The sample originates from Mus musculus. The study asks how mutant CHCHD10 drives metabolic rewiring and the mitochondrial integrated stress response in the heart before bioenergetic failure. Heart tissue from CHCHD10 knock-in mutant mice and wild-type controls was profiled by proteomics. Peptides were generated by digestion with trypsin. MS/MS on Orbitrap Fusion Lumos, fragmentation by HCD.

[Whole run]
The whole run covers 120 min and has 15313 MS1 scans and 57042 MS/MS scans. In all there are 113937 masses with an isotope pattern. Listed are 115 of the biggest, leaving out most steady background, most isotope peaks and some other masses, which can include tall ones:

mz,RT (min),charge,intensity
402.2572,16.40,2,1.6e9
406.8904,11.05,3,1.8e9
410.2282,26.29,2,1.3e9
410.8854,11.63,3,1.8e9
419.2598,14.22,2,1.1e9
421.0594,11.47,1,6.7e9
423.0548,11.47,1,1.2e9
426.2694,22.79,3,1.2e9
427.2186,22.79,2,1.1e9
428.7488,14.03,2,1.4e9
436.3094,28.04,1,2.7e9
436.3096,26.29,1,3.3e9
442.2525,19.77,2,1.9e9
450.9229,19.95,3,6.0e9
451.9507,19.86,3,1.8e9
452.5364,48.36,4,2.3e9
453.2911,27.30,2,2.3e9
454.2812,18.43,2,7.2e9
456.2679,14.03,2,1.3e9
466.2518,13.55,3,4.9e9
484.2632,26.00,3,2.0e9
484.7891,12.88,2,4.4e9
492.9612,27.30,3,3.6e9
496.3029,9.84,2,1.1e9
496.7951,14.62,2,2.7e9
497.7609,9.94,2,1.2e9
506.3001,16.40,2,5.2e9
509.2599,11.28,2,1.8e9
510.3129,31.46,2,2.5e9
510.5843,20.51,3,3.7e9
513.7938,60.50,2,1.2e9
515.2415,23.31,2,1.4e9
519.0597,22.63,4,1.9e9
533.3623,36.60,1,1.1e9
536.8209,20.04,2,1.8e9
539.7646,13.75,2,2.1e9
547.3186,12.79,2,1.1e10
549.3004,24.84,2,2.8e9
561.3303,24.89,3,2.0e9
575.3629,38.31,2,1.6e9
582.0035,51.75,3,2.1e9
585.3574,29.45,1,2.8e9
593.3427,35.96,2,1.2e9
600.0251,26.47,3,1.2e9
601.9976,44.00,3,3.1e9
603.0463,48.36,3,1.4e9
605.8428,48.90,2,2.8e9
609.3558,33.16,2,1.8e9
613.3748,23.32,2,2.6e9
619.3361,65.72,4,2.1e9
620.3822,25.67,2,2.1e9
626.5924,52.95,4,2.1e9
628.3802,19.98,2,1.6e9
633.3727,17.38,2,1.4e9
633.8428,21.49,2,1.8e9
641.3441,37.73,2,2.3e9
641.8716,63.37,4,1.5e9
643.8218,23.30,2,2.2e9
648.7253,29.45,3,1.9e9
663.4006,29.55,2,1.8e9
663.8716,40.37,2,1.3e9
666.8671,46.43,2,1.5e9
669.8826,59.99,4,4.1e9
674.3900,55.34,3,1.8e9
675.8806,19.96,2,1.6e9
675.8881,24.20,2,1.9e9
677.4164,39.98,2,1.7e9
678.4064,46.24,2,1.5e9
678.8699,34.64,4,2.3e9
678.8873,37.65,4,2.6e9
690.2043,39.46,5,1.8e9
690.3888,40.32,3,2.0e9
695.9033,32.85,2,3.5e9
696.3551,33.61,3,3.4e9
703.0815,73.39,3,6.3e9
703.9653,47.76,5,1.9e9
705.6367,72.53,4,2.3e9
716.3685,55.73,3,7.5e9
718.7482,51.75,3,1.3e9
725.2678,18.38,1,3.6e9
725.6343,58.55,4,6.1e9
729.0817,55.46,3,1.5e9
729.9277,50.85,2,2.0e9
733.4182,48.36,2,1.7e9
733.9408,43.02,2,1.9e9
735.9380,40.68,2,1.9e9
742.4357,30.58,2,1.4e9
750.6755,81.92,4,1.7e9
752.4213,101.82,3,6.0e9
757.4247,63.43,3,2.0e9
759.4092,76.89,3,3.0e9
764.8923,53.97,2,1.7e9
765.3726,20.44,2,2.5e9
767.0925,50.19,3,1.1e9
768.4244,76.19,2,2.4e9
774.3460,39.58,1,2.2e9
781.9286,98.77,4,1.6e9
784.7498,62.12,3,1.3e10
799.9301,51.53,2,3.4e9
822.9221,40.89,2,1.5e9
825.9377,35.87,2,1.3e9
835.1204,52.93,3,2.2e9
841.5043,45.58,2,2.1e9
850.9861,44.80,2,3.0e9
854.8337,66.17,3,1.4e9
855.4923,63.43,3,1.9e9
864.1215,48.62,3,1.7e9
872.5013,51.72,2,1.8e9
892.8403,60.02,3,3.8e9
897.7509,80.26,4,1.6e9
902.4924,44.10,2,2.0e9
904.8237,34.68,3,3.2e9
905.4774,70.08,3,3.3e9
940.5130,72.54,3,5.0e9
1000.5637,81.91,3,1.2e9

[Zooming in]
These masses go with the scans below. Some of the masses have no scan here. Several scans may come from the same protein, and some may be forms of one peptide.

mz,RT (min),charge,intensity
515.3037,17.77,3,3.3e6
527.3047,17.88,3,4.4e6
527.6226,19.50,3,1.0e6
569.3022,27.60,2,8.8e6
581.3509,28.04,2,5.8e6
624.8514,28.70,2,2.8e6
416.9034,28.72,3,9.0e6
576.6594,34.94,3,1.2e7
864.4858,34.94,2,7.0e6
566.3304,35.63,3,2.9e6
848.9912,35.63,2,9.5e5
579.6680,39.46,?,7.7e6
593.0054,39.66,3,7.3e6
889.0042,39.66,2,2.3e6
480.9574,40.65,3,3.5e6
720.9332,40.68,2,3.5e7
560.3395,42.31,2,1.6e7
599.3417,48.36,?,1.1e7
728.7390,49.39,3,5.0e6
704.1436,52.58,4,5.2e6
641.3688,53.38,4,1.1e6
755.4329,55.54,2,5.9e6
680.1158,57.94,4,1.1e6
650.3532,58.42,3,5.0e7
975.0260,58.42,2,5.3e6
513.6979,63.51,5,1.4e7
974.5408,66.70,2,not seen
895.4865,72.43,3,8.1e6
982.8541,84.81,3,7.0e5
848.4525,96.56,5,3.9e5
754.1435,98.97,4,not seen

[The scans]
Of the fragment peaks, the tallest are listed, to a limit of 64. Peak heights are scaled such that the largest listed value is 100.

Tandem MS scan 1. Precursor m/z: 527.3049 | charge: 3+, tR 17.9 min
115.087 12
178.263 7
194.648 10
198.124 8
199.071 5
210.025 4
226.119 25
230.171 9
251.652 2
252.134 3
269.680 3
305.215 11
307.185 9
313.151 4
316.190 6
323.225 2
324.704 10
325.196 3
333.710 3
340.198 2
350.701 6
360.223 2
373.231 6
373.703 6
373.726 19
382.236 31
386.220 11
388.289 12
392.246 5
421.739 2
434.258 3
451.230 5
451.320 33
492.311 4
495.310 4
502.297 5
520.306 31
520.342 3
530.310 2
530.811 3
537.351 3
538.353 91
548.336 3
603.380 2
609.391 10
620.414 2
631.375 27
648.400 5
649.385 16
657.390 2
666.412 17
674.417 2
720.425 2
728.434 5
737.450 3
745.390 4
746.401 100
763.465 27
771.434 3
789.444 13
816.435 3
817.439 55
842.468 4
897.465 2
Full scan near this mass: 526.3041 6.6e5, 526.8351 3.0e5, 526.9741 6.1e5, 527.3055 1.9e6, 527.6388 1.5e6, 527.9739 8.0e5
Fragment annotation: y1 at 451.32 | y2 at 538.35 | y2^2 at 269.68 | y3 at 609.39 | y4 at 737.45 | y8^2 at 530.31 | b1 at 392.25 | b2 at 520.31 | b5 at 771.43 | b6 at 842.47 | y2-H2O at 520.34 | y4-NH3 at 720.43 | y4-H2O^2 at 360.22 | b2-H2O at 502.30 | a2 at 492.31 | PGA internal at 226.12 | PPG internal at 252.13 | PPGAQ internal at 451.23 | intact tag at 305.22 | y8^2 iso1 at 530.81
Rank 1: [TMTpro]-SQPPGAQASK[TMTpro] selected as M+1
Probability correct: 80%
Alternative assignments: [TMTpro]-SQPPGAQ[Deamidated]ASK[TMTpro] (10%)
The 1 Da shift has two readings: isotope or deamidation.
Source protein: Synaptopodin-2 (Synpo2, Q91YE8)

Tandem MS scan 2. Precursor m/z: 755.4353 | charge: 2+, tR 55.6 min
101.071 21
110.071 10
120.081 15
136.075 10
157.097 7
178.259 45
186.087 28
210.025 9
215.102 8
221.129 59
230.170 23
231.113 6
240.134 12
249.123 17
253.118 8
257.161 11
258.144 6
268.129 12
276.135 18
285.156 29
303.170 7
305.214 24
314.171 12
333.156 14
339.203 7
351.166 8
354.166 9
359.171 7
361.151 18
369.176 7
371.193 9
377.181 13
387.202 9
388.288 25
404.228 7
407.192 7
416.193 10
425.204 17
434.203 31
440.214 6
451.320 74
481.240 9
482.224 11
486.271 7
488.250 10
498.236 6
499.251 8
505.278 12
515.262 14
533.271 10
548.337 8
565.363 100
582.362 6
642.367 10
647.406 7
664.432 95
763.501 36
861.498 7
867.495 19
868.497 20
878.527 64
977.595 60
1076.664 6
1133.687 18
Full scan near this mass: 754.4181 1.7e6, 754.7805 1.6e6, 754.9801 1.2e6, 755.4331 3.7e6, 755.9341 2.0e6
Fragment annotation: y1 at 451.32 | y2 at 565.36 | y3 at 664.43 | y4 at 763.50 | y5 at 878.53 | y6 at 977.60 | y7 at 1076.66 | y8 at 1133.69 | b2 at 249.12 | b3 at 377.18 | b4 at 434.20 | b5 at 533.27 | y2-NH3 at 548.34 | y3-NH3 at 647.41 | y5-NH3 at 861.50 | b2-H2O at 231.11 | b3-H2O at 359.17 | b4-H2O at 416.19 | b5-H2O at 515.26 | a2 at 221.13 | a5 at 505.28 | GV internal at 157.10 | QG internal at 186.09 | VD internal at 215.10 | FQ internal at 276.14 | QGV internal at 285.16 | VVD internal at 314.17 | FQG internal at 333.16 | GVVD internal at 371.19 | imm. Q at 101.07 | imm. F at 120.08 | intact tag at 305.21
Rank 1: TFQGVVDVVNK[TMTpro]
Probability correct: 99%
Source protein: Ribosome-releasing factor 2, mitochondrial (Gfm2, Q8R2Q4)

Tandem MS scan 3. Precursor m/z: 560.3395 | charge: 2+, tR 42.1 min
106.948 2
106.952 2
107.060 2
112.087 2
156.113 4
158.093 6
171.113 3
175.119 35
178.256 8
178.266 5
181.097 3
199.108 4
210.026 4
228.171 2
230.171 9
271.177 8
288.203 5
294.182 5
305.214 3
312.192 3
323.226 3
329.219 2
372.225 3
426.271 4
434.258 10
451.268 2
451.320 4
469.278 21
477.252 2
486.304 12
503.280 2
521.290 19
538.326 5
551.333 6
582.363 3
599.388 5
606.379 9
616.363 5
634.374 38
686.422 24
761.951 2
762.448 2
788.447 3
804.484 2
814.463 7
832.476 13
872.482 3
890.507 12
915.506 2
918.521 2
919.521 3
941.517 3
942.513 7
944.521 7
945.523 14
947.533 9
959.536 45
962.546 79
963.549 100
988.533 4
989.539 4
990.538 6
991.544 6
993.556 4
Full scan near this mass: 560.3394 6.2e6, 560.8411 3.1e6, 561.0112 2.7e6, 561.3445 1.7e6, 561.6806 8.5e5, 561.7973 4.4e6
Fragment annotation: y1 at 175.12 | y2 at 288.20 | y4 at 486.30 | y5 at 599.39 | y6 at 686.42 | b1 at 434.26 | b2 at 521.29 | b3 at 634.37 | b5 at 832.48 | y1-NH3 at 158.09 | y2-NH3 at 271.18 | y3-NH3 at 372.23 | y4-NH3 at 469.28 | y5-NH3 at 582.36 | b2-H2O at 503.28 | b3-H2O at 616.36 | b5-H2O at 814.46 | a3 at 606.38 | a5 at 804.48 | p-H2O^2 at 551.33 | LPT-H2O internal at 294.18 | LPT internal at 312.19 | imm. R-NH3 at 112.09 | intact tag at 305.21
Rank 1: [TMTpro]-ESLPTLR
Probability correct: 99%
Source protein: Dynamin-2 (Dnm2, P39054)

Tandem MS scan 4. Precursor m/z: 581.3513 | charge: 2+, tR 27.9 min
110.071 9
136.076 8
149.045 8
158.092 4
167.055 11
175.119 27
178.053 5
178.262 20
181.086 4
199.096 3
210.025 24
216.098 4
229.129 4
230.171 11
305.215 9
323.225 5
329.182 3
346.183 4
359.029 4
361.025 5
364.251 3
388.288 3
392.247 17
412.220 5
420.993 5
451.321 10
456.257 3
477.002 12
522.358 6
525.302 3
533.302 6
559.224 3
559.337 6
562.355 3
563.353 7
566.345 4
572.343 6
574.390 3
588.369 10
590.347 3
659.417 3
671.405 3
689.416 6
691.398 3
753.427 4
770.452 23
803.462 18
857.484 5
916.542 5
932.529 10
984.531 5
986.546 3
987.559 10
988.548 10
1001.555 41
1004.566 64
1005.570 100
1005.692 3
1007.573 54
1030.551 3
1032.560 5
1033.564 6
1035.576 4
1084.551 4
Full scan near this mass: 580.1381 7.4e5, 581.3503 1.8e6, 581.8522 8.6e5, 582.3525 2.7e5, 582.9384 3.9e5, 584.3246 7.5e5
Fragment annotation: y1 at 175.12 | y7 at 770.45 | b1 at 392.25 | b3 at 588.37 | b4 at 689.42 | b5 at 803.46 | b6 at 916.54 | y1-NH3 at 158.09 | y2-NH3 at 229.13 | y4-NH3 at 456.26 | y7-NH3 at 753.43 | b4-H2O at 671.41 | a1 at 364.25 | p-H2O^2 at 572.34 | intact tag at 305.22
Rank 1: [TMTpro]-SPVTNIAR
Probability correct: 90%
Source protein: AP-2 complex subunit mu (Ap2m1, P84091)

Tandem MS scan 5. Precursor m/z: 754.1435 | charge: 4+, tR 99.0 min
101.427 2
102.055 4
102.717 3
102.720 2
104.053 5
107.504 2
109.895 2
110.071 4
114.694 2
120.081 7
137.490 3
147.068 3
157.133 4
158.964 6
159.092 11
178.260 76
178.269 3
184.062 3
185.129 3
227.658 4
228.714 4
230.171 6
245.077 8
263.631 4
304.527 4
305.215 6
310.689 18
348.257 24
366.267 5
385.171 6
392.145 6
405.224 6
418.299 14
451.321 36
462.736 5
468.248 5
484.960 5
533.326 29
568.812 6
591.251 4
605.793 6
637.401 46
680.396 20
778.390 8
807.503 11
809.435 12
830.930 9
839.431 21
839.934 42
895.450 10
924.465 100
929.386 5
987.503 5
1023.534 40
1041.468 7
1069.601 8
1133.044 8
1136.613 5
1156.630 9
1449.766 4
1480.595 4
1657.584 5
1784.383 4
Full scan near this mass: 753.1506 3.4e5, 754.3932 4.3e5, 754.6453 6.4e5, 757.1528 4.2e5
Fragment annotation: y1 at 451.32 | y2 at 637.40 | y4 at 807.50 | y6 at 1069.60 | y7 at 1156.63 | y12^2 at 839.43 | b1 at 418.30 | b2 at 533.33 | b3 at 680.40 | b4 at 809.44 | b5 at 924.47 | b6 at 1023.53 | b7 at 1136.61 | y2-NH3^2 at 310.69 | y15-NH3^2 at 987.50 | IA-CO internal at 157.13 | IA internal at 185.13 | ED internal at 245.08 | PEGT internal at 385.17 | DFE internal at 392.15 | imm. E at 102.06 | imm. H at 110.07 | imm. F at 120.08 | imm. W at 159.09 | intact tag at 305.22 | y12^2 iso1 at 839.93
Rank 1: [TMTpro]-IDFEDVIAEPEGTHSFDGIWK[TMTpro]
Probability correct: 99%
Source protein: Caveolin-1 (Cav1, P49817)

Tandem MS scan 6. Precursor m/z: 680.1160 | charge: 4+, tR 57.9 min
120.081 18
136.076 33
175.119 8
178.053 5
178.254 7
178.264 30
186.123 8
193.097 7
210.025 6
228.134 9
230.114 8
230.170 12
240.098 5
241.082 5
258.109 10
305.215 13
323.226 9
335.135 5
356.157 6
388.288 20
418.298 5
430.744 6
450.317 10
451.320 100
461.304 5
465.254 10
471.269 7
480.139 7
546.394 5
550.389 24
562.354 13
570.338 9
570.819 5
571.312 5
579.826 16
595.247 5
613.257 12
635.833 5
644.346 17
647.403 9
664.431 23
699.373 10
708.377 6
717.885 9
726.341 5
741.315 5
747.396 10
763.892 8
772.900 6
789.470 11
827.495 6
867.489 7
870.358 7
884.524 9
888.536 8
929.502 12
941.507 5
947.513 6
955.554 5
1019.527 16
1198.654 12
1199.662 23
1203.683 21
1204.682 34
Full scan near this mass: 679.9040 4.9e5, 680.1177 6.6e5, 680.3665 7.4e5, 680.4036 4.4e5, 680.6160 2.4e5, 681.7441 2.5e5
Fragment annotation: y1 at 451.32 | y2 at 550.39 | y3 at 664.43 | y4 at 827.50 | y5 at 884.52 | y6 at 955.55 | b2 at 258.11 | b6 at 613.26 | b7 at 741.32 | b8 at 870.36 | b10^2 at 708.38 | b11^2 at 772.90 | y3-NH3 at 647.40 | y5-NH3 at 867.49 | b2-H2O at 240.10 | b2-NH3 at 241.08 | b6-H2O at 595.25 | b10-H2O^2 at 699.37 | b11-H2O^2 at 763.89 | a2 at 230.11 | GYN internal at 335.14 | PGSN internal at 356.16 | IK[TMTpro] internal at 546.39 | K[TMTpro]E internal at 562.35 | imm. F at 120.08 | imm. Y at 136.08 | intact tag at 305.22
Rank 1: QEPGSNQEIK[TMTpro]EFAAGYNVK[TMTpro]
Probability correct: 99%
Source protein: Phospholipid hydroperoxide glutathione peroxidase GPX4 (Gpx4, O70325)

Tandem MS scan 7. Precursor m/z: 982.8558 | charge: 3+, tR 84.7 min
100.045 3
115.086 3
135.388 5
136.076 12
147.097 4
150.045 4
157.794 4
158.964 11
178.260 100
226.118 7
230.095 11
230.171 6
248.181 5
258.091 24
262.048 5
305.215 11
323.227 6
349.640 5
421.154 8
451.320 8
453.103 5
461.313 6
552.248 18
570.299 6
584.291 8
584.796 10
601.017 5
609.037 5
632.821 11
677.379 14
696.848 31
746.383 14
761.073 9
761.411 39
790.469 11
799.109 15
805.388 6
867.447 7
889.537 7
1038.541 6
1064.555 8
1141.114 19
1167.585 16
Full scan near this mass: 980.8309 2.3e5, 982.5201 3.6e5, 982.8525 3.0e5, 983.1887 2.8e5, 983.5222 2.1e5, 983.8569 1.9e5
Fragment annotation: y4 at 552.25 | b1 at 461.31 | b6 at 1038.54 | b7 at 1167.59 | b7^2 at 584.29 | b8^2 at 632.82 | b9^2 at 696.85 | b10^2 at 746.38 | b12^2 at 867.45 | b14^2 at 1141.11 | PC[Carbamidomethyl]Y internal at 421.15 | EK[TMTpro]D internal at 677.38 | IEK[TMTpro]D internal at 790.47 | imm. Y at 136.08 | intact tag at 305.22 | b7^2 iso1 at 584.80
Rank 1: [TMTpro]-RYGPMEEPQVIEK[TMTpro]DLPC[Carbamidomethyl]YL selected as M+1
Probability correct: 99%
Source protein: Phospholipid hydroperoxide glutathione peroxidase GPX4 (Gpx4, O70325)

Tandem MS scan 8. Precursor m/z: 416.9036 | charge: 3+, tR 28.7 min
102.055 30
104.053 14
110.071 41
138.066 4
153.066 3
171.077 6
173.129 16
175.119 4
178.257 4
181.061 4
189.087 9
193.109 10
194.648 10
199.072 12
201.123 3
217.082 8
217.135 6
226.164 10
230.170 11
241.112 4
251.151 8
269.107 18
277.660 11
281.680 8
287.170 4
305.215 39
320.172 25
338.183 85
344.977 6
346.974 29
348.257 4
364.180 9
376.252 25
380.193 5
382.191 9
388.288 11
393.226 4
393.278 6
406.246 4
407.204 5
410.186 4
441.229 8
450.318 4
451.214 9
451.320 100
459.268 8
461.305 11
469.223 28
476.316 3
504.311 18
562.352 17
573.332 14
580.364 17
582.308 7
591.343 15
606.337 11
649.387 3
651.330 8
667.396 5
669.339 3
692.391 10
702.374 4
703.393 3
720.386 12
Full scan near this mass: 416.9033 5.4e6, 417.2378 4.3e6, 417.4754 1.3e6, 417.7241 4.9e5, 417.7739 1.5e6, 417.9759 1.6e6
Fragment annotation: y1 at 451.32 | y1^2 at 226.16 | y2 at 580.36 | y3 at 667.40 | b2 at 201.12 | b3 at 338.18 | b4 at 469.22 | b5 at 582.31 | b6 at 669.34 | y2-H2O at 562.35 | y2-H2O^2 at 281.68 | y3-H2O at 649.39 | b3-H2O at 320.17 | b4-H2O at 451.21 | b6-H2O at 651.33 | a2 at 173.13 | a4 at 441.23 | SE-CO internal at 189.09 | SE-H2O internal at 199.07 | SE internal at 217.08 | HM-CO internal at 241.11 | LH internal at 251.15 | HM internal at 269.11 | LHM internal at 382.19 | imm. E at 102.06 | imm. M at 104.05 | imm. H at 110.07 | intact tag at 305.22
Rank 1: SLHMLSEK[TMTpro]
Probability correct: 99%
Source protein: Nebulette (Nebl, B7ZCI2)

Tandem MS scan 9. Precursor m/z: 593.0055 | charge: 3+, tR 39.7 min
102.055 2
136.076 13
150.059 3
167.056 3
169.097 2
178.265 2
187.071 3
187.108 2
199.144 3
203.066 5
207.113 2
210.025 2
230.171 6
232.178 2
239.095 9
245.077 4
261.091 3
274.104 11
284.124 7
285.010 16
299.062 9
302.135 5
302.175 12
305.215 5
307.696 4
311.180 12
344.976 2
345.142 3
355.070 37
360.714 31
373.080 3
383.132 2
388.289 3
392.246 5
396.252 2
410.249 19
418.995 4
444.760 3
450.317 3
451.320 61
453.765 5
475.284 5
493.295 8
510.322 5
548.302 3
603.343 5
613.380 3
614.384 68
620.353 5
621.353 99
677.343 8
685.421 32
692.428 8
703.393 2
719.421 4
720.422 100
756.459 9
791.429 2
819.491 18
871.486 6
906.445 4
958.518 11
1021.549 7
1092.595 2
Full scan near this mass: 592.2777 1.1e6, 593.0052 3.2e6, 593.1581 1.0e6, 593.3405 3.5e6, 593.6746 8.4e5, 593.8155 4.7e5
Fragment annotation: y1 at 451.32 | y2 at 614.38 | y2^2 at 307.70 | y3 at 685.42 | y4 at 756.46 | y5 at 871.49 | y6 at 958.52 | b1 at 392.25 | b2 at 493.30 | b3 at 621.35 | b4 at 720.42 | b5 at 819.49 | b7 at 1021.55 | b8 at 1092.60 | b2-H2O at 475.28 | b3-H2O at 603.34 | b4-NH3 at 703.39 | a4 at 692.43 | VS-H2O internal at 169.10 | DA internal at 187.07 | VS internal at 187.11 | VV internal at 199.14 | SD internal at 203.07 | SDA internal at 274.10 | VSD-H2O internal at 284.12 | VSD internal at 302.14 | SDAA internal at 345.14 | imm. Y at 136.08 | intact tag at 305.22
Rank 1: [TMTpro]-STQVVSDAAYK[TMTpro]
Probability correct: 99%
Source protein: Nebulette (Nebl, B7ZCI2)

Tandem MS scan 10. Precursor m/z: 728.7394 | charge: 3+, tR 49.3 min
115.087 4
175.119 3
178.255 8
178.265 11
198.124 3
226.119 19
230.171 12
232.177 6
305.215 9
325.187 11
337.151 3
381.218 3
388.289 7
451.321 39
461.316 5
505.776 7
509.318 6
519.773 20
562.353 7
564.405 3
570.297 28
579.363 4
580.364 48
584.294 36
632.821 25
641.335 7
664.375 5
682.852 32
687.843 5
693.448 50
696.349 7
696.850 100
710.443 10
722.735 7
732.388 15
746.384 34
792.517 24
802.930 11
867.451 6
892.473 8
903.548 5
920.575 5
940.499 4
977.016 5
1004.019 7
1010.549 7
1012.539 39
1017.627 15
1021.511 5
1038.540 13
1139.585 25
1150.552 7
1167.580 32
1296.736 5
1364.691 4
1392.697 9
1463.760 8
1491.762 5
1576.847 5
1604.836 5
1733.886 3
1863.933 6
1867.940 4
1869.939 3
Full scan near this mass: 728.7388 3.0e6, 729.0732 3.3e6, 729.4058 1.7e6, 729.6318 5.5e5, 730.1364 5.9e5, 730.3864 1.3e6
Fragment annotation: y1 at 451.32 | y2 at 580.36 | y3 at 693.45 | y4 at 792.52 | y5 at 920.58 | y6 at 1017.63 | y6^2 at 509.32 | b1 at 461.32 | b6 at 1038.54 | b6^2 at 519.77 | b7 at 1167.58 | b7^2 at 584.29 | b8^2 at 632.82 | b9 at 1392.70 | b9^2 at 696.85 | b10 at 1491.76 | b10^2 at 746.38 | b11 at 1604.84 | b11^2 at 802.93 | b12 at 1733.89 | b12^2 at 867.45 | y2-H2O at 562.35 | y5-NH3 at 903.55 | b3-NH3 at 664.38 | b4-NH3^2 at 381.22 | b5-NH3 at 892.47 | b6-NH3 at 1021.51 | b7-NH3 at 1150.55 | b9-H2O^2 at 687.84 | a6 at 1010.55 | a7 at 1139.59 | a9 at 1364.69 | a10 at 1463.76 | a11 at 1576.85 | p-H2O^3 at 722.74 | PQ-CO internal at 198.12 | PQ internal at 226.12 | PQV internal at 325.19 | intact tag at 305.22
Rank 1: [TMTpro]-RYGPMEEPQVIEK[TMTpro]
Probability correct: 99%
Source protein: Phospholipid hydroperoxide glutathione peroxidase GPX4 (Gpx4, O70325)

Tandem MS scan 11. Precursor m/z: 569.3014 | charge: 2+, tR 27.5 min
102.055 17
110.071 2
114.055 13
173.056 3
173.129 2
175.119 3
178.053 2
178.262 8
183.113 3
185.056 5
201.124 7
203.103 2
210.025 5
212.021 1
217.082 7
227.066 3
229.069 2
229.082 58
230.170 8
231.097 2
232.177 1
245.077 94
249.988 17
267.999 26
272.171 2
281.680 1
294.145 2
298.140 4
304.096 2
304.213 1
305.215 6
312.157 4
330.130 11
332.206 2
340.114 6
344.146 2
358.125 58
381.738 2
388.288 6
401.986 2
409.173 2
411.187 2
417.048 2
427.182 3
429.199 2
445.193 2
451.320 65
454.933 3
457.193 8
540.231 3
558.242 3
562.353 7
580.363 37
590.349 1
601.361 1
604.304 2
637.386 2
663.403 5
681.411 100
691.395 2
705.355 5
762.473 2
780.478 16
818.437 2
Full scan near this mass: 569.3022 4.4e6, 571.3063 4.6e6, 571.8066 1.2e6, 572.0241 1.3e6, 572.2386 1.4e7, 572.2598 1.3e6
Fragment annotation: y1 at 451.32 | y2 at 580.36 | y3 at 681.41 | y4 at 780.48 | b1 at 114.06 | b2 at 229.08 | b3 at 358.13 | b4 at 457.19 | b5 at 558.24 | y2-H2O at 562.35 | y3-H2O at 663.40 | y4-H2O at 762.47 | y4-H2O^2 at 381.74 | b3-H2O at 340.11 | b5-H2O at 540.23 | a3 at 330.13 | a4 at 429.20 | VT-CO internal at 173.13 | VT-H2O internal at 183.11 | VT internal at 201.12 | TE-CO internal at 203.10 | DE-CO internal at 217.08 | DE-H2O internal at 227.07 | TE internal at 231.10 | DE internal at 245.08 | DEV internal at 344.15 | DEVT internal at 445.19 | imm. E at 102.06 | intact tag at 305.22
Rank 1: [Acetyl]-ADEVTEK[TMTpro]
Probability correct: 99%
Source protein: Caveolin-1 (Cav1, P49817)

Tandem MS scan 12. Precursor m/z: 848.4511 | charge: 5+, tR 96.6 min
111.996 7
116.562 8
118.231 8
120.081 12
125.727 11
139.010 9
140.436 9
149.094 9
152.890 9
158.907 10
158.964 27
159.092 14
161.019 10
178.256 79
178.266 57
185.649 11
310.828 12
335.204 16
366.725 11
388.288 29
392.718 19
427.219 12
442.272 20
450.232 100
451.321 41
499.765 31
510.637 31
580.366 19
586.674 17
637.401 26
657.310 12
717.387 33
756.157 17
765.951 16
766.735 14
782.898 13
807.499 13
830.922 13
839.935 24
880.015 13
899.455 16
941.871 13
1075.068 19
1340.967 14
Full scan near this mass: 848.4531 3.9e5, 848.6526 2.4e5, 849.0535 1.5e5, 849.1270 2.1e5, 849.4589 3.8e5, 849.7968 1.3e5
Against scan 5, the neutral mass is about 1224.67 Da heavier. The peaks in common include that scan's y1, y2 and y4.
Fragment annotation: y1 at 451.32 | y2 at 637.40 | y4 at 807.50 | b1 at 442.27 | b3^2 at 335.20 | b4^2 at 392.72 | b5 at 899.46 | b5^2 at 450.23 | b6^2 at 499.77 | b8^3 at 510.64 | b10^3 at 586.67 | b13^2 at 1075.07 | y12-NH3^2 at 830.92 | imm. F at 120.08 | imm. W at 159.09
Rank 1: [TMTpro]-HLNDDVVK[TMTpro]IDFEDVIAEPEGTHSFDGIWK[TMTpro]
Probability correct: 90%
Source protein: Caveolin-1 (Cav1, P49817)

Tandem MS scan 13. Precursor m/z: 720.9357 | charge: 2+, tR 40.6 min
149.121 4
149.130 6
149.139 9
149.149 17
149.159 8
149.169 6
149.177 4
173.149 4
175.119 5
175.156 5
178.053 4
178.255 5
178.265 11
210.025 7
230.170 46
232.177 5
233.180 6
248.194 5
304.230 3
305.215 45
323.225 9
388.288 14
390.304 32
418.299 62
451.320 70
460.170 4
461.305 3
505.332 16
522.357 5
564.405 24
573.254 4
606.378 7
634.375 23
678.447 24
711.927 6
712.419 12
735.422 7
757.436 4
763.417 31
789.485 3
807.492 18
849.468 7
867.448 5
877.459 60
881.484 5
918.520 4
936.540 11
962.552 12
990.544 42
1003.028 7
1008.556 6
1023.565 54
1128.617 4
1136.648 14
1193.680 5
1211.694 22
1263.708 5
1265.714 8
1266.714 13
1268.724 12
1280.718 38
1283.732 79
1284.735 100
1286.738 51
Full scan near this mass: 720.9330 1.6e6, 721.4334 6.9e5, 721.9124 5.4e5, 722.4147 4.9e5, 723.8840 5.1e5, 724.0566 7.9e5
Fragment annotation: y1 at 451.32 | y2 at 564.41 | y3 at 678.45 | y4 at 807.49 | y5 at 936.54 | y6 at 1023.57 | b1 at 418.30 | b2 at 505.33 | b3 at 634.38 | b4 at 763.42 | b5 at 877.46 | b6 at 990.54 | y4-H2O at 789.49 | y5-H2O at 918.52 | a1 at 390.30 | a3 at 606.38 | a4 at 735.42 | a5 at 849.47 | a6 at 962.55 | p-H2O^2 at 711.93 | p-NH3^2 at 712.42 | SEEN internal at 460.17 | intact tag at 305.22
Rank 1: [TMTpro]-ISEENIK[TMTpro]
Probability correct: 85%
Alternative assignments: [TMTpro]-LSEENIK[TMTpro] (10%)
These differ only by I and L, which have the same mass.
Source protein: AP-2 complex subunit mu (Ap2m1, P84091)

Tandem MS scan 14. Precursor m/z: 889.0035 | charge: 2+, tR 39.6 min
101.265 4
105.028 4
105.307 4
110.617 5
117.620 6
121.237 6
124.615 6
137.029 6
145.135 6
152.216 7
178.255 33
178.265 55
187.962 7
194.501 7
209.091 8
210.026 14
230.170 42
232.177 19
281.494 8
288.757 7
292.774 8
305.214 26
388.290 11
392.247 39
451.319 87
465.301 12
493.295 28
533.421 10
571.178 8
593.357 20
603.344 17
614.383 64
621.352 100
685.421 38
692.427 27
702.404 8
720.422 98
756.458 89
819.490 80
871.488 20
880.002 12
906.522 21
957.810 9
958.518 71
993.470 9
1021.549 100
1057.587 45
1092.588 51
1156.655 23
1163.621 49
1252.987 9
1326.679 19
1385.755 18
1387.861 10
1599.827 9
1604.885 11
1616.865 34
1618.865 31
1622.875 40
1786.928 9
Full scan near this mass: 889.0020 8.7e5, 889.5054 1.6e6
Same neutral mass as scan 9, in a different charge state and at about the same time. Recurring here: scan 9's b7, b8, y1, y2, y3, y4, y5 and y6.
Fragment annotation: y1 at 451.32 | y2 at 614.38 | y3 at 685.42 | y4 at 756.46 | y5 at 871.49 | y6 at 958.52 | y7 at 1057.59 | y8 at 1156.66 | y10 at 1385.76 | b1 at 392.25 | b2 at 493.30 | b3 at 621.35 | b4 at 720.42 | b5 at 819.49 | b6 at 906.52 | b7 at 1021.55 | b8 at 1092.59 | b9 at 1163.62 | b10 at 1326.68 | b3-H2O at 603.34 | b4-H2O at 702.40 | a2 at 465.30 | a3 at 593.36 | a4 at 692.43 | p-H2O^2 at 880.00 | intact tag at 305.21
Rank 1: [TMTpro]-STQVVSDAAYK[TMTpro]
Probability correct: 99%
Source protein: Nebulette (Nebl, B7ZCI2)

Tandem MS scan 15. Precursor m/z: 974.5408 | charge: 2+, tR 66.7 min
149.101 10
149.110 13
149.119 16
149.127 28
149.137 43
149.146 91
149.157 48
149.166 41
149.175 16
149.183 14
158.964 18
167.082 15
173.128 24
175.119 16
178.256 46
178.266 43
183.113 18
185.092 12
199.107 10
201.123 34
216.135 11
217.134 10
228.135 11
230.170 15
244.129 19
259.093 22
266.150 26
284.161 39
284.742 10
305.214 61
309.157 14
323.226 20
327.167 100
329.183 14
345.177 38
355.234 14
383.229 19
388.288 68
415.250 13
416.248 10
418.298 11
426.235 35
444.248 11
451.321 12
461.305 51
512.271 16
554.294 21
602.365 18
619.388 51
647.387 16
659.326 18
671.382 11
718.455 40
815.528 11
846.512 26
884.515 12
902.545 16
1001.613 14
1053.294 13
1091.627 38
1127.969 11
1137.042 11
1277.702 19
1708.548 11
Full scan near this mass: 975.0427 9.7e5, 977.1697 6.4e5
Fragment annotation: y6 at 659.33 | y7 at 1091.63 | y8 at 1277.70 | b3 at 244.13 | b4 at 345.18 | b5 at 444.25 | y2-H2O at 259.09 | b4-H2O at 327.17 | b5-H2O at 426.24 | b6-H2O at 554.29 | a3 at 216.14 | a5 at 416.25 | PSV-H2O internal at 266.15 | PSV internal at 284.16 | TVQ internal at 329.18 | PSVV internal at 383.23 | PSVVE internal at 512.27 | VWK[TMTpro] internal at 718.46 | QVWK[TMTpro] internal at 846.51 | intact tag at 305.21
Rank 1: SGVTVQVWK[TMTpro]PSVVEE
Probability correct: 90%
Source protein: Synaptopodin-2 (Synpo2, Q91YE8)

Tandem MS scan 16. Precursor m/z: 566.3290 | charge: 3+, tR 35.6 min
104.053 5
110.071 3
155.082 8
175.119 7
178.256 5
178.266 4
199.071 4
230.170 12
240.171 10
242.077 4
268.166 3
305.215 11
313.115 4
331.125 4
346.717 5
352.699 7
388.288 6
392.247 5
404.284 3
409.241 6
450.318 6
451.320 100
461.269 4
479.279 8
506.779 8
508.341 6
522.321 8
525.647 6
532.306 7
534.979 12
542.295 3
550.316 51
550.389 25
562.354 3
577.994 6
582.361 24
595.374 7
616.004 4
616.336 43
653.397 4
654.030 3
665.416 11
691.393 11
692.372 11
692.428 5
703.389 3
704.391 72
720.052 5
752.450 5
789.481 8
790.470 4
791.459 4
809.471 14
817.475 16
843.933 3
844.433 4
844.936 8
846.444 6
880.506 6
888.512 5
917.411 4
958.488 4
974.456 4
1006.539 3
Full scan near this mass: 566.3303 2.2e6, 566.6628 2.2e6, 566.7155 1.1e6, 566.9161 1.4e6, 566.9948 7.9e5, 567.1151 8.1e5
Fragment annotation: y1 at 451.32 | y2 at 550.39 | y3 at 665.42 | y4 at 752.45 | y5 at 809.47 | y6 at 880.51 | b1 at 392.25 | b2 at 479.28 | b3 at 550.32 | b5 at 704.39 | b6 at 817.48 | b7 at 888.51 | y5-H2O at 791.46 | b2-H2O at 461.27 | b3-H2O at 532.31 | a3 at 522.32 | a6 at 789.48 | PG internal at 155.08 | PGI internal at 268.17 | AGSD internal at 331.13 | intact tag at 305.22
Rank 1: [TMTpro]-SSAPGIAGSDVK[TMTpro]
Probability correct: 99%
Source protein: Ribosome-releasing factor 2, mitochondrial (Gfm2, Q8R2Q4)

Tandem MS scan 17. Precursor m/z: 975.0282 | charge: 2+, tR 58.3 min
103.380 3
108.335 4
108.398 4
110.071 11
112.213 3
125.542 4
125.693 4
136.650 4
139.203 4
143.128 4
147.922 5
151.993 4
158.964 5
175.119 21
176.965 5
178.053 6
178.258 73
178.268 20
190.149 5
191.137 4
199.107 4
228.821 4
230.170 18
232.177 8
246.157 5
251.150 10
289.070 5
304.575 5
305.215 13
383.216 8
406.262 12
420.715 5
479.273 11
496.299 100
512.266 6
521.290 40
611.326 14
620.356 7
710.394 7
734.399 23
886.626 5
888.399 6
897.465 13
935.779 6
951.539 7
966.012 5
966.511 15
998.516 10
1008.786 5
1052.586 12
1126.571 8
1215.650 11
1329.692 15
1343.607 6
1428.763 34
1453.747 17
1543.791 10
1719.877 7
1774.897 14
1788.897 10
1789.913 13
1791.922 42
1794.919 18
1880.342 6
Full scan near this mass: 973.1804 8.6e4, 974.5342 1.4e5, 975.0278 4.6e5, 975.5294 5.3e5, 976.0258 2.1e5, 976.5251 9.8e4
Fragment annotation: y1 at 175.12 | y2 at 246.16 | y3 at 383.22 | y4 at 496.30 | y5 at 611.33 | y6 at 710.39 | y8 at 951.54 | y9 at 1052.59 | y10 at 1215.65 | y11 at 1329.69 | y12 at 1428.76 | y13 at 1543.79 | b1 at 406.26 | b2 at 521.29 | b3 at 620.36 | b4 at 734.40 | b5 at 897.47 | b6 at 998.52 | b7 at 1126.57 | b10 at 1453.75 | y4-NH3 at 479.27 | p-H2O^2 at 966.01 | p-NH3^2 at 966.51 | LH internal at 251.15 | imm. H at 110.07 | intact tag at 305.22
Rank 1: [TMTpro]-TDVNYTQLVDLHAR
Probability correct: 99%
Source protein: Phospholipid hydroperoxide glutathione peroxidase GPX4 (Gpx4, O70325)

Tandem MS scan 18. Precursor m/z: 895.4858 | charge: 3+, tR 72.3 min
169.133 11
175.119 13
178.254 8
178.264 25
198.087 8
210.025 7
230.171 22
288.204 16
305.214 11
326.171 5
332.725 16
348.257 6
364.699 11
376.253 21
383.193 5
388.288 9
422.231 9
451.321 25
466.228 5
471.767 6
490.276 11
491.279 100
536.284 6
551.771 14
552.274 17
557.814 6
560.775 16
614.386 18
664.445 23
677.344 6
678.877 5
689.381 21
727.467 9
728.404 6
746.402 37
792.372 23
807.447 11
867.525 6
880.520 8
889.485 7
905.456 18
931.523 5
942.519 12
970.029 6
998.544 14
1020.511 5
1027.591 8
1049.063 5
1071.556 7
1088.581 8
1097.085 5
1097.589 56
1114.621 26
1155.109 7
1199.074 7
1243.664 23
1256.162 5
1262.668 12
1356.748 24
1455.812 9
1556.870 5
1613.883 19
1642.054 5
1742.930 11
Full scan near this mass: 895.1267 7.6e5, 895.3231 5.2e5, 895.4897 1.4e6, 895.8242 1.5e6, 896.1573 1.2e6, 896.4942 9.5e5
Fragment annotation: y1 at 175.12 | y3 at 664.45 | y3^2 at 332.73 | y5 at 880.52 | y6 at 1027.59 | y7 at 1114.62 | y7^2 at 557.81 | y8 at 1243.66 | y9 at 1356.75 | y9^2 at 678.88 | y10 at 1455.81 | y11 at 1556.87 | y12 at 1613.88 | y12^2 at 807.45 | y13 at 1742.93 | y15^2 at 970.03 | y16^2 at 998.54 | y17^2 at 1049.06 | y18^2 at 1097.59 | y19^2 at 1155.11 | b1 at 376.25 | b2 at 491.28 | b4 at 689.38 | b5 at 746.40 | b7 at 942.52 | y18-H2O^2 at 1088.58 | a1 at 348.26 | p-H2O^3 at 889.49 | PVE internal at 326.17 | GPVE internal at 383.19 | intact tag at 305.21
Rank 1: [TMTpro]-ADPTGPVEGTVIESFTDK[TMTpro]GR
Probability correct: 99%
Source protein: Translation initiation factor IF-2, mitochondrial (Mtif2, Q91YJ5)

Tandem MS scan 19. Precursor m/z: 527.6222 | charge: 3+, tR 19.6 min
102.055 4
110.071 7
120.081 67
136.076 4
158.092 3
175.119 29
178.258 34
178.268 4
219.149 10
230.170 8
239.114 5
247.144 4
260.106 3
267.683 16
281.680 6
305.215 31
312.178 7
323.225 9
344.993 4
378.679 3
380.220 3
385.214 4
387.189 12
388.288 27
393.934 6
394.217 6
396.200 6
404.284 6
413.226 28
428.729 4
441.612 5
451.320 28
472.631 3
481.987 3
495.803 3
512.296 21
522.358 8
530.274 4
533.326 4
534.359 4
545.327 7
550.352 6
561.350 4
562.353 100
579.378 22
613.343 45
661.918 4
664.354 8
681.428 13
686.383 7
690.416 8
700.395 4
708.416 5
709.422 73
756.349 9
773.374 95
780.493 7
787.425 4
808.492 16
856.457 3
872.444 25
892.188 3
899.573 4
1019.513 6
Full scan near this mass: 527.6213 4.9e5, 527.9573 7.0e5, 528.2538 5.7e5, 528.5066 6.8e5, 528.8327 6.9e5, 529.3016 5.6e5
Fragment annotation: y1 at 175.12 | y2 at 312.18 | y3 at 413.23 | y4 at 512.30 | y5 at 613.34 | y6 at 773.37 | y6^2 at 387.19 | y7 at 872.44 | y8 at 1019.51 | b2 at 562.35 | b2^2 at 281.68 | b3 at 709.42 | b4 at 808.49 | y1-NH3 at 158.09 | y3-NH3 at 396.20 | y6-NH3 at 756.35 | y6-NH3^2 at 378.68 | b2-NH3 at 545.33 | a2 at 534.36 | a3 at 681.43 | a4 at 780.49 | FV-CO internal at 219.15 | TH internal at 239.11 | FV internal at 247.14 | VC[Carbamidomethyl] internal at 260.11 | imm. E at 102.06 | imm. H at 110.07 | imm. F at 120.08 | intact tag at 305.22
Rank 1: K[TMTpro]EFVC[Carbamidomethyl]TVTHR
Probability correct: 90%
Alternative assignments: [TMTpro]-KEFVC[Carbamidomethyl]TVTHR (5%)
The doubt is over which residue is modified.
Source protein: Immunoglobulin heavy constant mu (Ighm, P01872)

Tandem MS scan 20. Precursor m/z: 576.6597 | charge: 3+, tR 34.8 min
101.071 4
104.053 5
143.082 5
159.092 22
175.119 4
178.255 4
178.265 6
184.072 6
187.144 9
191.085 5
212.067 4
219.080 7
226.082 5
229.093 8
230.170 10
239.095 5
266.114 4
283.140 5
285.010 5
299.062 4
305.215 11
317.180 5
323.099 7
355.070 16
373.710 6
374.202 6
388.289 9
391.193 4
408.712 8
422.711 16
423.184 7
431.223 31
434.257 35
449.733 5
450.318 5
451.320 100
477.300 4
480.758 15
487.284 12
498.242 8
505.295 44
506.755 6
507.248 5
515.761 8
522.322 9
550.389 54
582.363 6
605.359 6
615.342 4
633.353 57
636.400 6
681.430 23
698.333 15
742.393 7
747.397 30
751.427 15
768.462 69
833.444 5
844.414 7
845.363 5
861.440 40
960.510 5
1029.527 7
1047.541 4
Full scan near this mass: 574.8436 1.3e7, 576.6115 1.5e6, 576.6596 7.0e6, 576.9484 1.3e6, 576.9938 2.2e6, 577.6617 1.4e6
Fragment annotation: y1 at 451.32 | y2 at 550.39 | y3 at 681.43 | y4 at 768.46 | b1 at 434.26 | b2 at 505.30 | b3 at 633.35 | b4 at 747.40 | b5 at 861.44 | b6 at 960.51 | b7 at 1047.54 | b2-H2O at 487.28 | b3-H2O at 615.34 | b5-NH3 at 844.41 | b7-H2O at 1029.53 | a2 at 477.30 | a3 at 605.36 | a5 at 833.44 | SM-CO internal at 191.09 | SM internal at 219.08 | NN internal at 229.09 | imm. Q at 101.07 | imm. M at 104.05 | intact tag at 305.22
Rank 1: [TMTpro]-EAQNNVSMVK[TMTpro]
Probability correct: 99%
Source protein: Nebulette (Nebl, B7ZCI2)

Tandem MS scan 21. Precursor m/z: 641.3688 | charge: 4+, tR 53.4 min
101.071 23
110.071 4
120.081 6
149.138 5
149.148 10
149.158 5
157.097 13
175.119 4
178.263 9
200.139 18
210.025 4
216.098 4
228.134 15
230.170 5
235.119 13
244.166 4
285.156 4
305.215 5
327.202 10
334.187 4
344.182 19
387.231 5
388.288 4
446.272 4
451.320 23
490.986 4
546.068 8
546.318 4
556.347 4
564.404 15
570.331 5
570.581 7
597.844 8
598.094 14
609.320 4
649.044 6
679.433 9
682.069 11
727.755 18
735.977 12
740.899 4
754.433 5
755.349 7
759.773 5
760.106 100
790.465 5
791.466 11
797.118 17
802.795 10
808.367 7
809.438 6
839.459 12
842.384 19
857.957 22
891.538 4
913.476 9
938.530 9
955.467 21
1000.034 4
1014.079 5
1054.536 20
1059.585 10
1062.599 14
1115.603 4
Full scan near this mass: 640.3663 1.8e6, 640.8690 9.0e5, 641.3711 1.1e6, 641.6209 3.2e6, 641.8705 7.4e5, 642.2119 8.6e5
Fragment annotation: y1 at 451.32 | y2 at 564.40 | y3 at 679.43 | y10^2 at 735.98 | y10^3 at 490.99 | y14^3 at 649.04 | y15^3 at 682.07 | y16^3 at 727.76 | y17^3 at 760.11 | y17^4 at 570.33 | y18^3 at 802.80 | b2 at 157.10 | b3 at 285.16 | b18^2 at 1000.03 | y15-NH3^2 at 1014.08 | PHV internal at 334.19 | imm. Q at 101.07 | imm. H at 110.07 | intact tag at 305.22 | y17^4 iso1 at 570.58
Rank 1: GVQPHVVEMDRRPGIIVDLK[TMTpro]
Probability correct: 90%
Source protein: Nebulette (Nebl, B7ZCI2)

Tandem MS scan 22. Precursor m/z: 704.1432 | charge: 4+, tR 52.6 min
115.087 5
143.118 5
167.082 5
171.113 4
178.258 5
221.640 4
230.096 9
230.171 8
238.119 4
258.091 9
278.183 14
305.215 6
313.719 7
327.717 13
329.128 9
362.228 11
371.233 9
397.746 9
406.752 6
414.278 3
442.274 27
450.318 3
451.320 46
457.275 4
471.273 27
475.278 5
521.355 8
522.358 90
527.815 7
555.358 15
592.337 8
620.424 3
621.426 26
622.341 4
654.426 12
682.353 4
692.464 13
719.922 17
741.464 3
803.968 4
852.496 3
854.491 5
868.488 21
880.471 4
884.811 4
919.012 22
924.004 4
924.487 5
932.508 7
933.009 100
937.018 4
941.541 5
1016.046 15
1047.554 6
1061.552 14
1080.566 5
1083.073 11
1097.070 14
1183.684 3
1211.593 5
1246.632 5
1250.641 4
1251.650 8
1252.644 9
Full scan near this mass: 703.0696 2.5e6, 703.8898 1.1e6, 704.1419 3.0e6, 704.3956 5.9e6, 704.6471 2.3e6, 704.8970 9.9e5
Fragment annotation: y1 at 451.32 | y2 at 522.36 | y3 at 621.43 | y4 at 692.46 | y5 at 852.50 | y6^2 at 475.28 | y13^2 at 880.47 | y14^2 at 937.02 | y17^2 at 1080.57 | b1 at 442.27 | b1^2 at 221.64 | b2 at 555.36 | b2^2 at 278.18 | b3 at 654.43 | b3^2 at 327.72 | b4 at 741.46 | b4^2 at 371.23 | b5^2 at 406.75 | b6 at 941.54 | b6^2 at 471.27 | b7^2 at 527.82 | b8^2 at 592.34 | b10^2 at 719.92 | b12^2 at 803.97 | b13^2 at 868.49 | b14^2 at 933.01 | b14^3 at 622.34 | b16^2 at 1061.55 | b17^2 at 1097.07 | b4-H2O^2 at 362.23 | b5-H2O^2 at 397.75 | b14-H2O^2 at 924.00 | a1 at 414.28 | AV-CO internal at 143.12 | AV internal at 171.11 | PC[Carbamidomethyl]-CO internal at 230.10 | PC[Carbamidomethyl] internal at 258.09 | PC[Carbamidomethyl]A internal at 329.13 | intact tag at 305.22
Rank 1: [TMTpro]-HLVSAELEVRPAEEPC[Carbamidomethyl]AVAK[TMTpro]
Probability correct: 99%
Source protein: Ribosome-releasing factor 2, mitochondrial (Gfm2, Q8R2Q4)

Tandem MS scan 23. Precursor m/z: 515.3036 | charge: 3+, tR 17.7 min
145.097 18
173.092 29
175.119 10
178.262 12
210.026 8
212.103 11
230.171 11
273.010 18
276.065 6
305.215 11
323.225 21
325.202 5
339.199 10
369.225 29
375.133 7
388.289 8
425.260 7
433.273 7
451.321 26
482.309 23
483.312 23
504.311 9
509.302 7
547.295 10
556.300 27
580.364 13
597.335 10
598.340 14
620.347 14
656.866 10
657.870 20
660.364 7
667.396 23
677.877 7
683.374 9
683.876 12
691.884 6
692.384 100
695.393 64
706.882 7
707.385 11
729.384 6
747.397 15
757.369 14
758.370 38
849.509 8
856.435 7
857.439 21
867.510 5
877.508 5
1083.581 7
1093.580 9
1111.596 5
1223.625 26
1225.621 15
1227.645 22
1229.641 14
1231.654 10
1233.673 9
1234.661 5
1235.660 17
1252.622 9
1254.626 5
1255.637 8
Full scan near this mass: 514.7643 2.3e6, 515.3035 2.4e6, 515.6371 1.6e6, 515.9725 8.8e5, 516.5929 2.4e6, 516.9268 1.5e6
Fragment annotation: y1 at 451.32 | y2 at 580.36 | y3 at 667.40 | y5 at 867.51 | y7 at 1083.58 | b3^2 at 339.20 | b5 at 877.51 | b7 at 1093.58 | b7^2 at 547.30 | y5-H2O at 849.51 | b3-NH3 at 660.36 | b4-NH3 at 747.40 | p-H2O^3 at 509.30 | intact tag at 305.22
Rank 1: [TMTpro]-RSESLSEK[TMTpro]
Probability correct: 99%
Source protein: Synaptopodin-2 (Synpo2, Q91YE8)

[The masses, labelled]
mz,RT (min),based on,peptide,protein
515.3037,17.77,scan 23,[TMTpro]-RSESLSEK[TMTpro],Synpo2
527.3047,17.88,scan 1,[TMTpro]-SQPPGAQASK[TMTpro] selected as M+1 (uncertain),Synpo2
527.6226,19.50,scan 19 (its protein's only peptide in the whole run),K[TMTpro]EFVC[Carbamidomethyl]TVTHR (site uncertain),Ighm (rests on one peptide)
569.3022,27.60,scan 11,[Acetyl]-ADEVTEK[TMTpro],Cav1
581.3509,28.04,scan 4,[TMTpro]-SPVTNIAR,Ap2m1
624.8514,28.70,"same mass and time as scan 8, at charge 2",SLHMLSEK[TMTpro],Nebl
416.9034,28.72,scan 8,SLHMLSEK[TMTpro],Nebl
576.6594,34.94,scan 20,[TMTpro]-EAQNNVSMVK[TMTpro],Nebl
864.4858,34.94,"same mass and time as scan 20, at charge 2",[TMTpro]-EAQNNVSMVK[TMTpro],Nebl
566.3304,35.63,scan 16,[TMTpro]-SSAPGIAGSDVK[TMTpro],Gfm2
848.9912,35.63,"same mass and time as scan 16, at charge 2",[TMTpro]-SSAPGIAGSDVK[TMTpro],Gfm2
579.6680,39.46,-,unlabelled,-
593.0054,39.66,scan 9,[TMTpro]-STQVVSDAAYK[TMTpro],Nebl
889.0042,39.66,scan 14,[TMTpro]-STQVVSDAAYK[TMTpro],Nebl
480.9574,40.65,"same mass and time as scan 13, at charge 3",[TMTpro]-ISEENIK[TMTpro],Ap2m1
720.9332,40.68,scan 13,[TMTpro]-ISEENIK[TMTpro],Ap2m1
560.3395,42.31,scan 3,[TMTpro]-ESLPTLR,Dnm2
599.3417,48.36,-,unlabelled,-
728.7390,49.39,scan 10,[TMTpro]-RYGPMEEPQVIEK[TMTpro],Gpx4
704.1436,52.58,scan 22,[TMTpro]-HLVSAELEVRPAEEPC[Carbamidomethyl]AVAK[TMTpro],Gfm2
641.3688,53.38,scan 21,GVQPHVVEMDRRPGIIVDLK[TMTpro],Nebl
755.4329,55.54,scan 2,TFQGVVDVVNK[TMTpro],Gfm2
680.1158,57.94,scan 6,QEPGSNQEIK[TMTpro]EFAAGYNVK[TMTpro],Gpx4
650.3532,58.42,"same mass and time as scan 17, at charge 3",[TMTpro]-TDVNYTQLVDLHAR,Gpx4
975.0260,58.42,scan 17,[TMTpro]-TDVNYTQLVDLHAR,Gpx4
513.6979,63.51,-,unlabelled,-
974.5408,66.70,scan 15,SGVTVQVWK[TMTpro]PSVVEE,Synpo2
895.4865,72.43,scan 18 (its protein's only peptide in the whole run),[TMTpro]-ADPTGPVEGTVIESFTDK[TMTpro]GR,Mtif2 (rests on one peptide)
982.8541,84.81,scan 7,[TMTpro]-RYGPMEEPQVIEK[TMTpro]DLPC[Carbamidomethyl]YL selected as M+1,Gpx4
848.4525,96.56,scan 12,[TMTpro]-HLNDDVVK[TMTpro]IDFEDVIAEPEGTHSFDGIWK[TMTpro],Cav1
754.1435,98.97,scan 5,[TMTpro]-IDFEDVIAEPEGTHSFDGIWK[TMTpro],Cav1

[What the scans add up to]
- Scans 1, 15 and 23: 3 peptides of Synaptopodin-2 (Synpo2, Q91YE8). These scans cover residues 350-357, 933-942 and 1073-1087 of its 1087 residues.
- Scans 2, 16 and 22: 3 peptides of Ribosome-releasing factor 2, mitochondrial (Gfm2, Q8R2Q4). These scans cover residues 46-57, 231-241 and 586-605 of its 779 residues.
- Scans 4 and 13: 2 peptides of AP-2 complex subunit mu (Ap2m1, P84091). These scans cover residues 45-52 and 96-102 of its 435 residues.
- Scans 5, 11 and 12: 3 peptides of Caveolin-1 (Cav1, P49817). These scans cover residues 33-39 and 58-86 of its 178 residues.
- Scans 6, 7, 10 and 17: 4 peptides of Phospholipid hydroperoxide glutathione peroxidase GPX4 (Gpx4, O70325). These scans cover residues 76-89, 108-126 and 179-197 of its 197 residues.
- Scans 8, 9, 14, 20 and 21: 4 peptides of Nebulette (Nebl, B7ZCI2). These scans cover residues 775-784, 812-842 and 865-872 of its 1014 residues.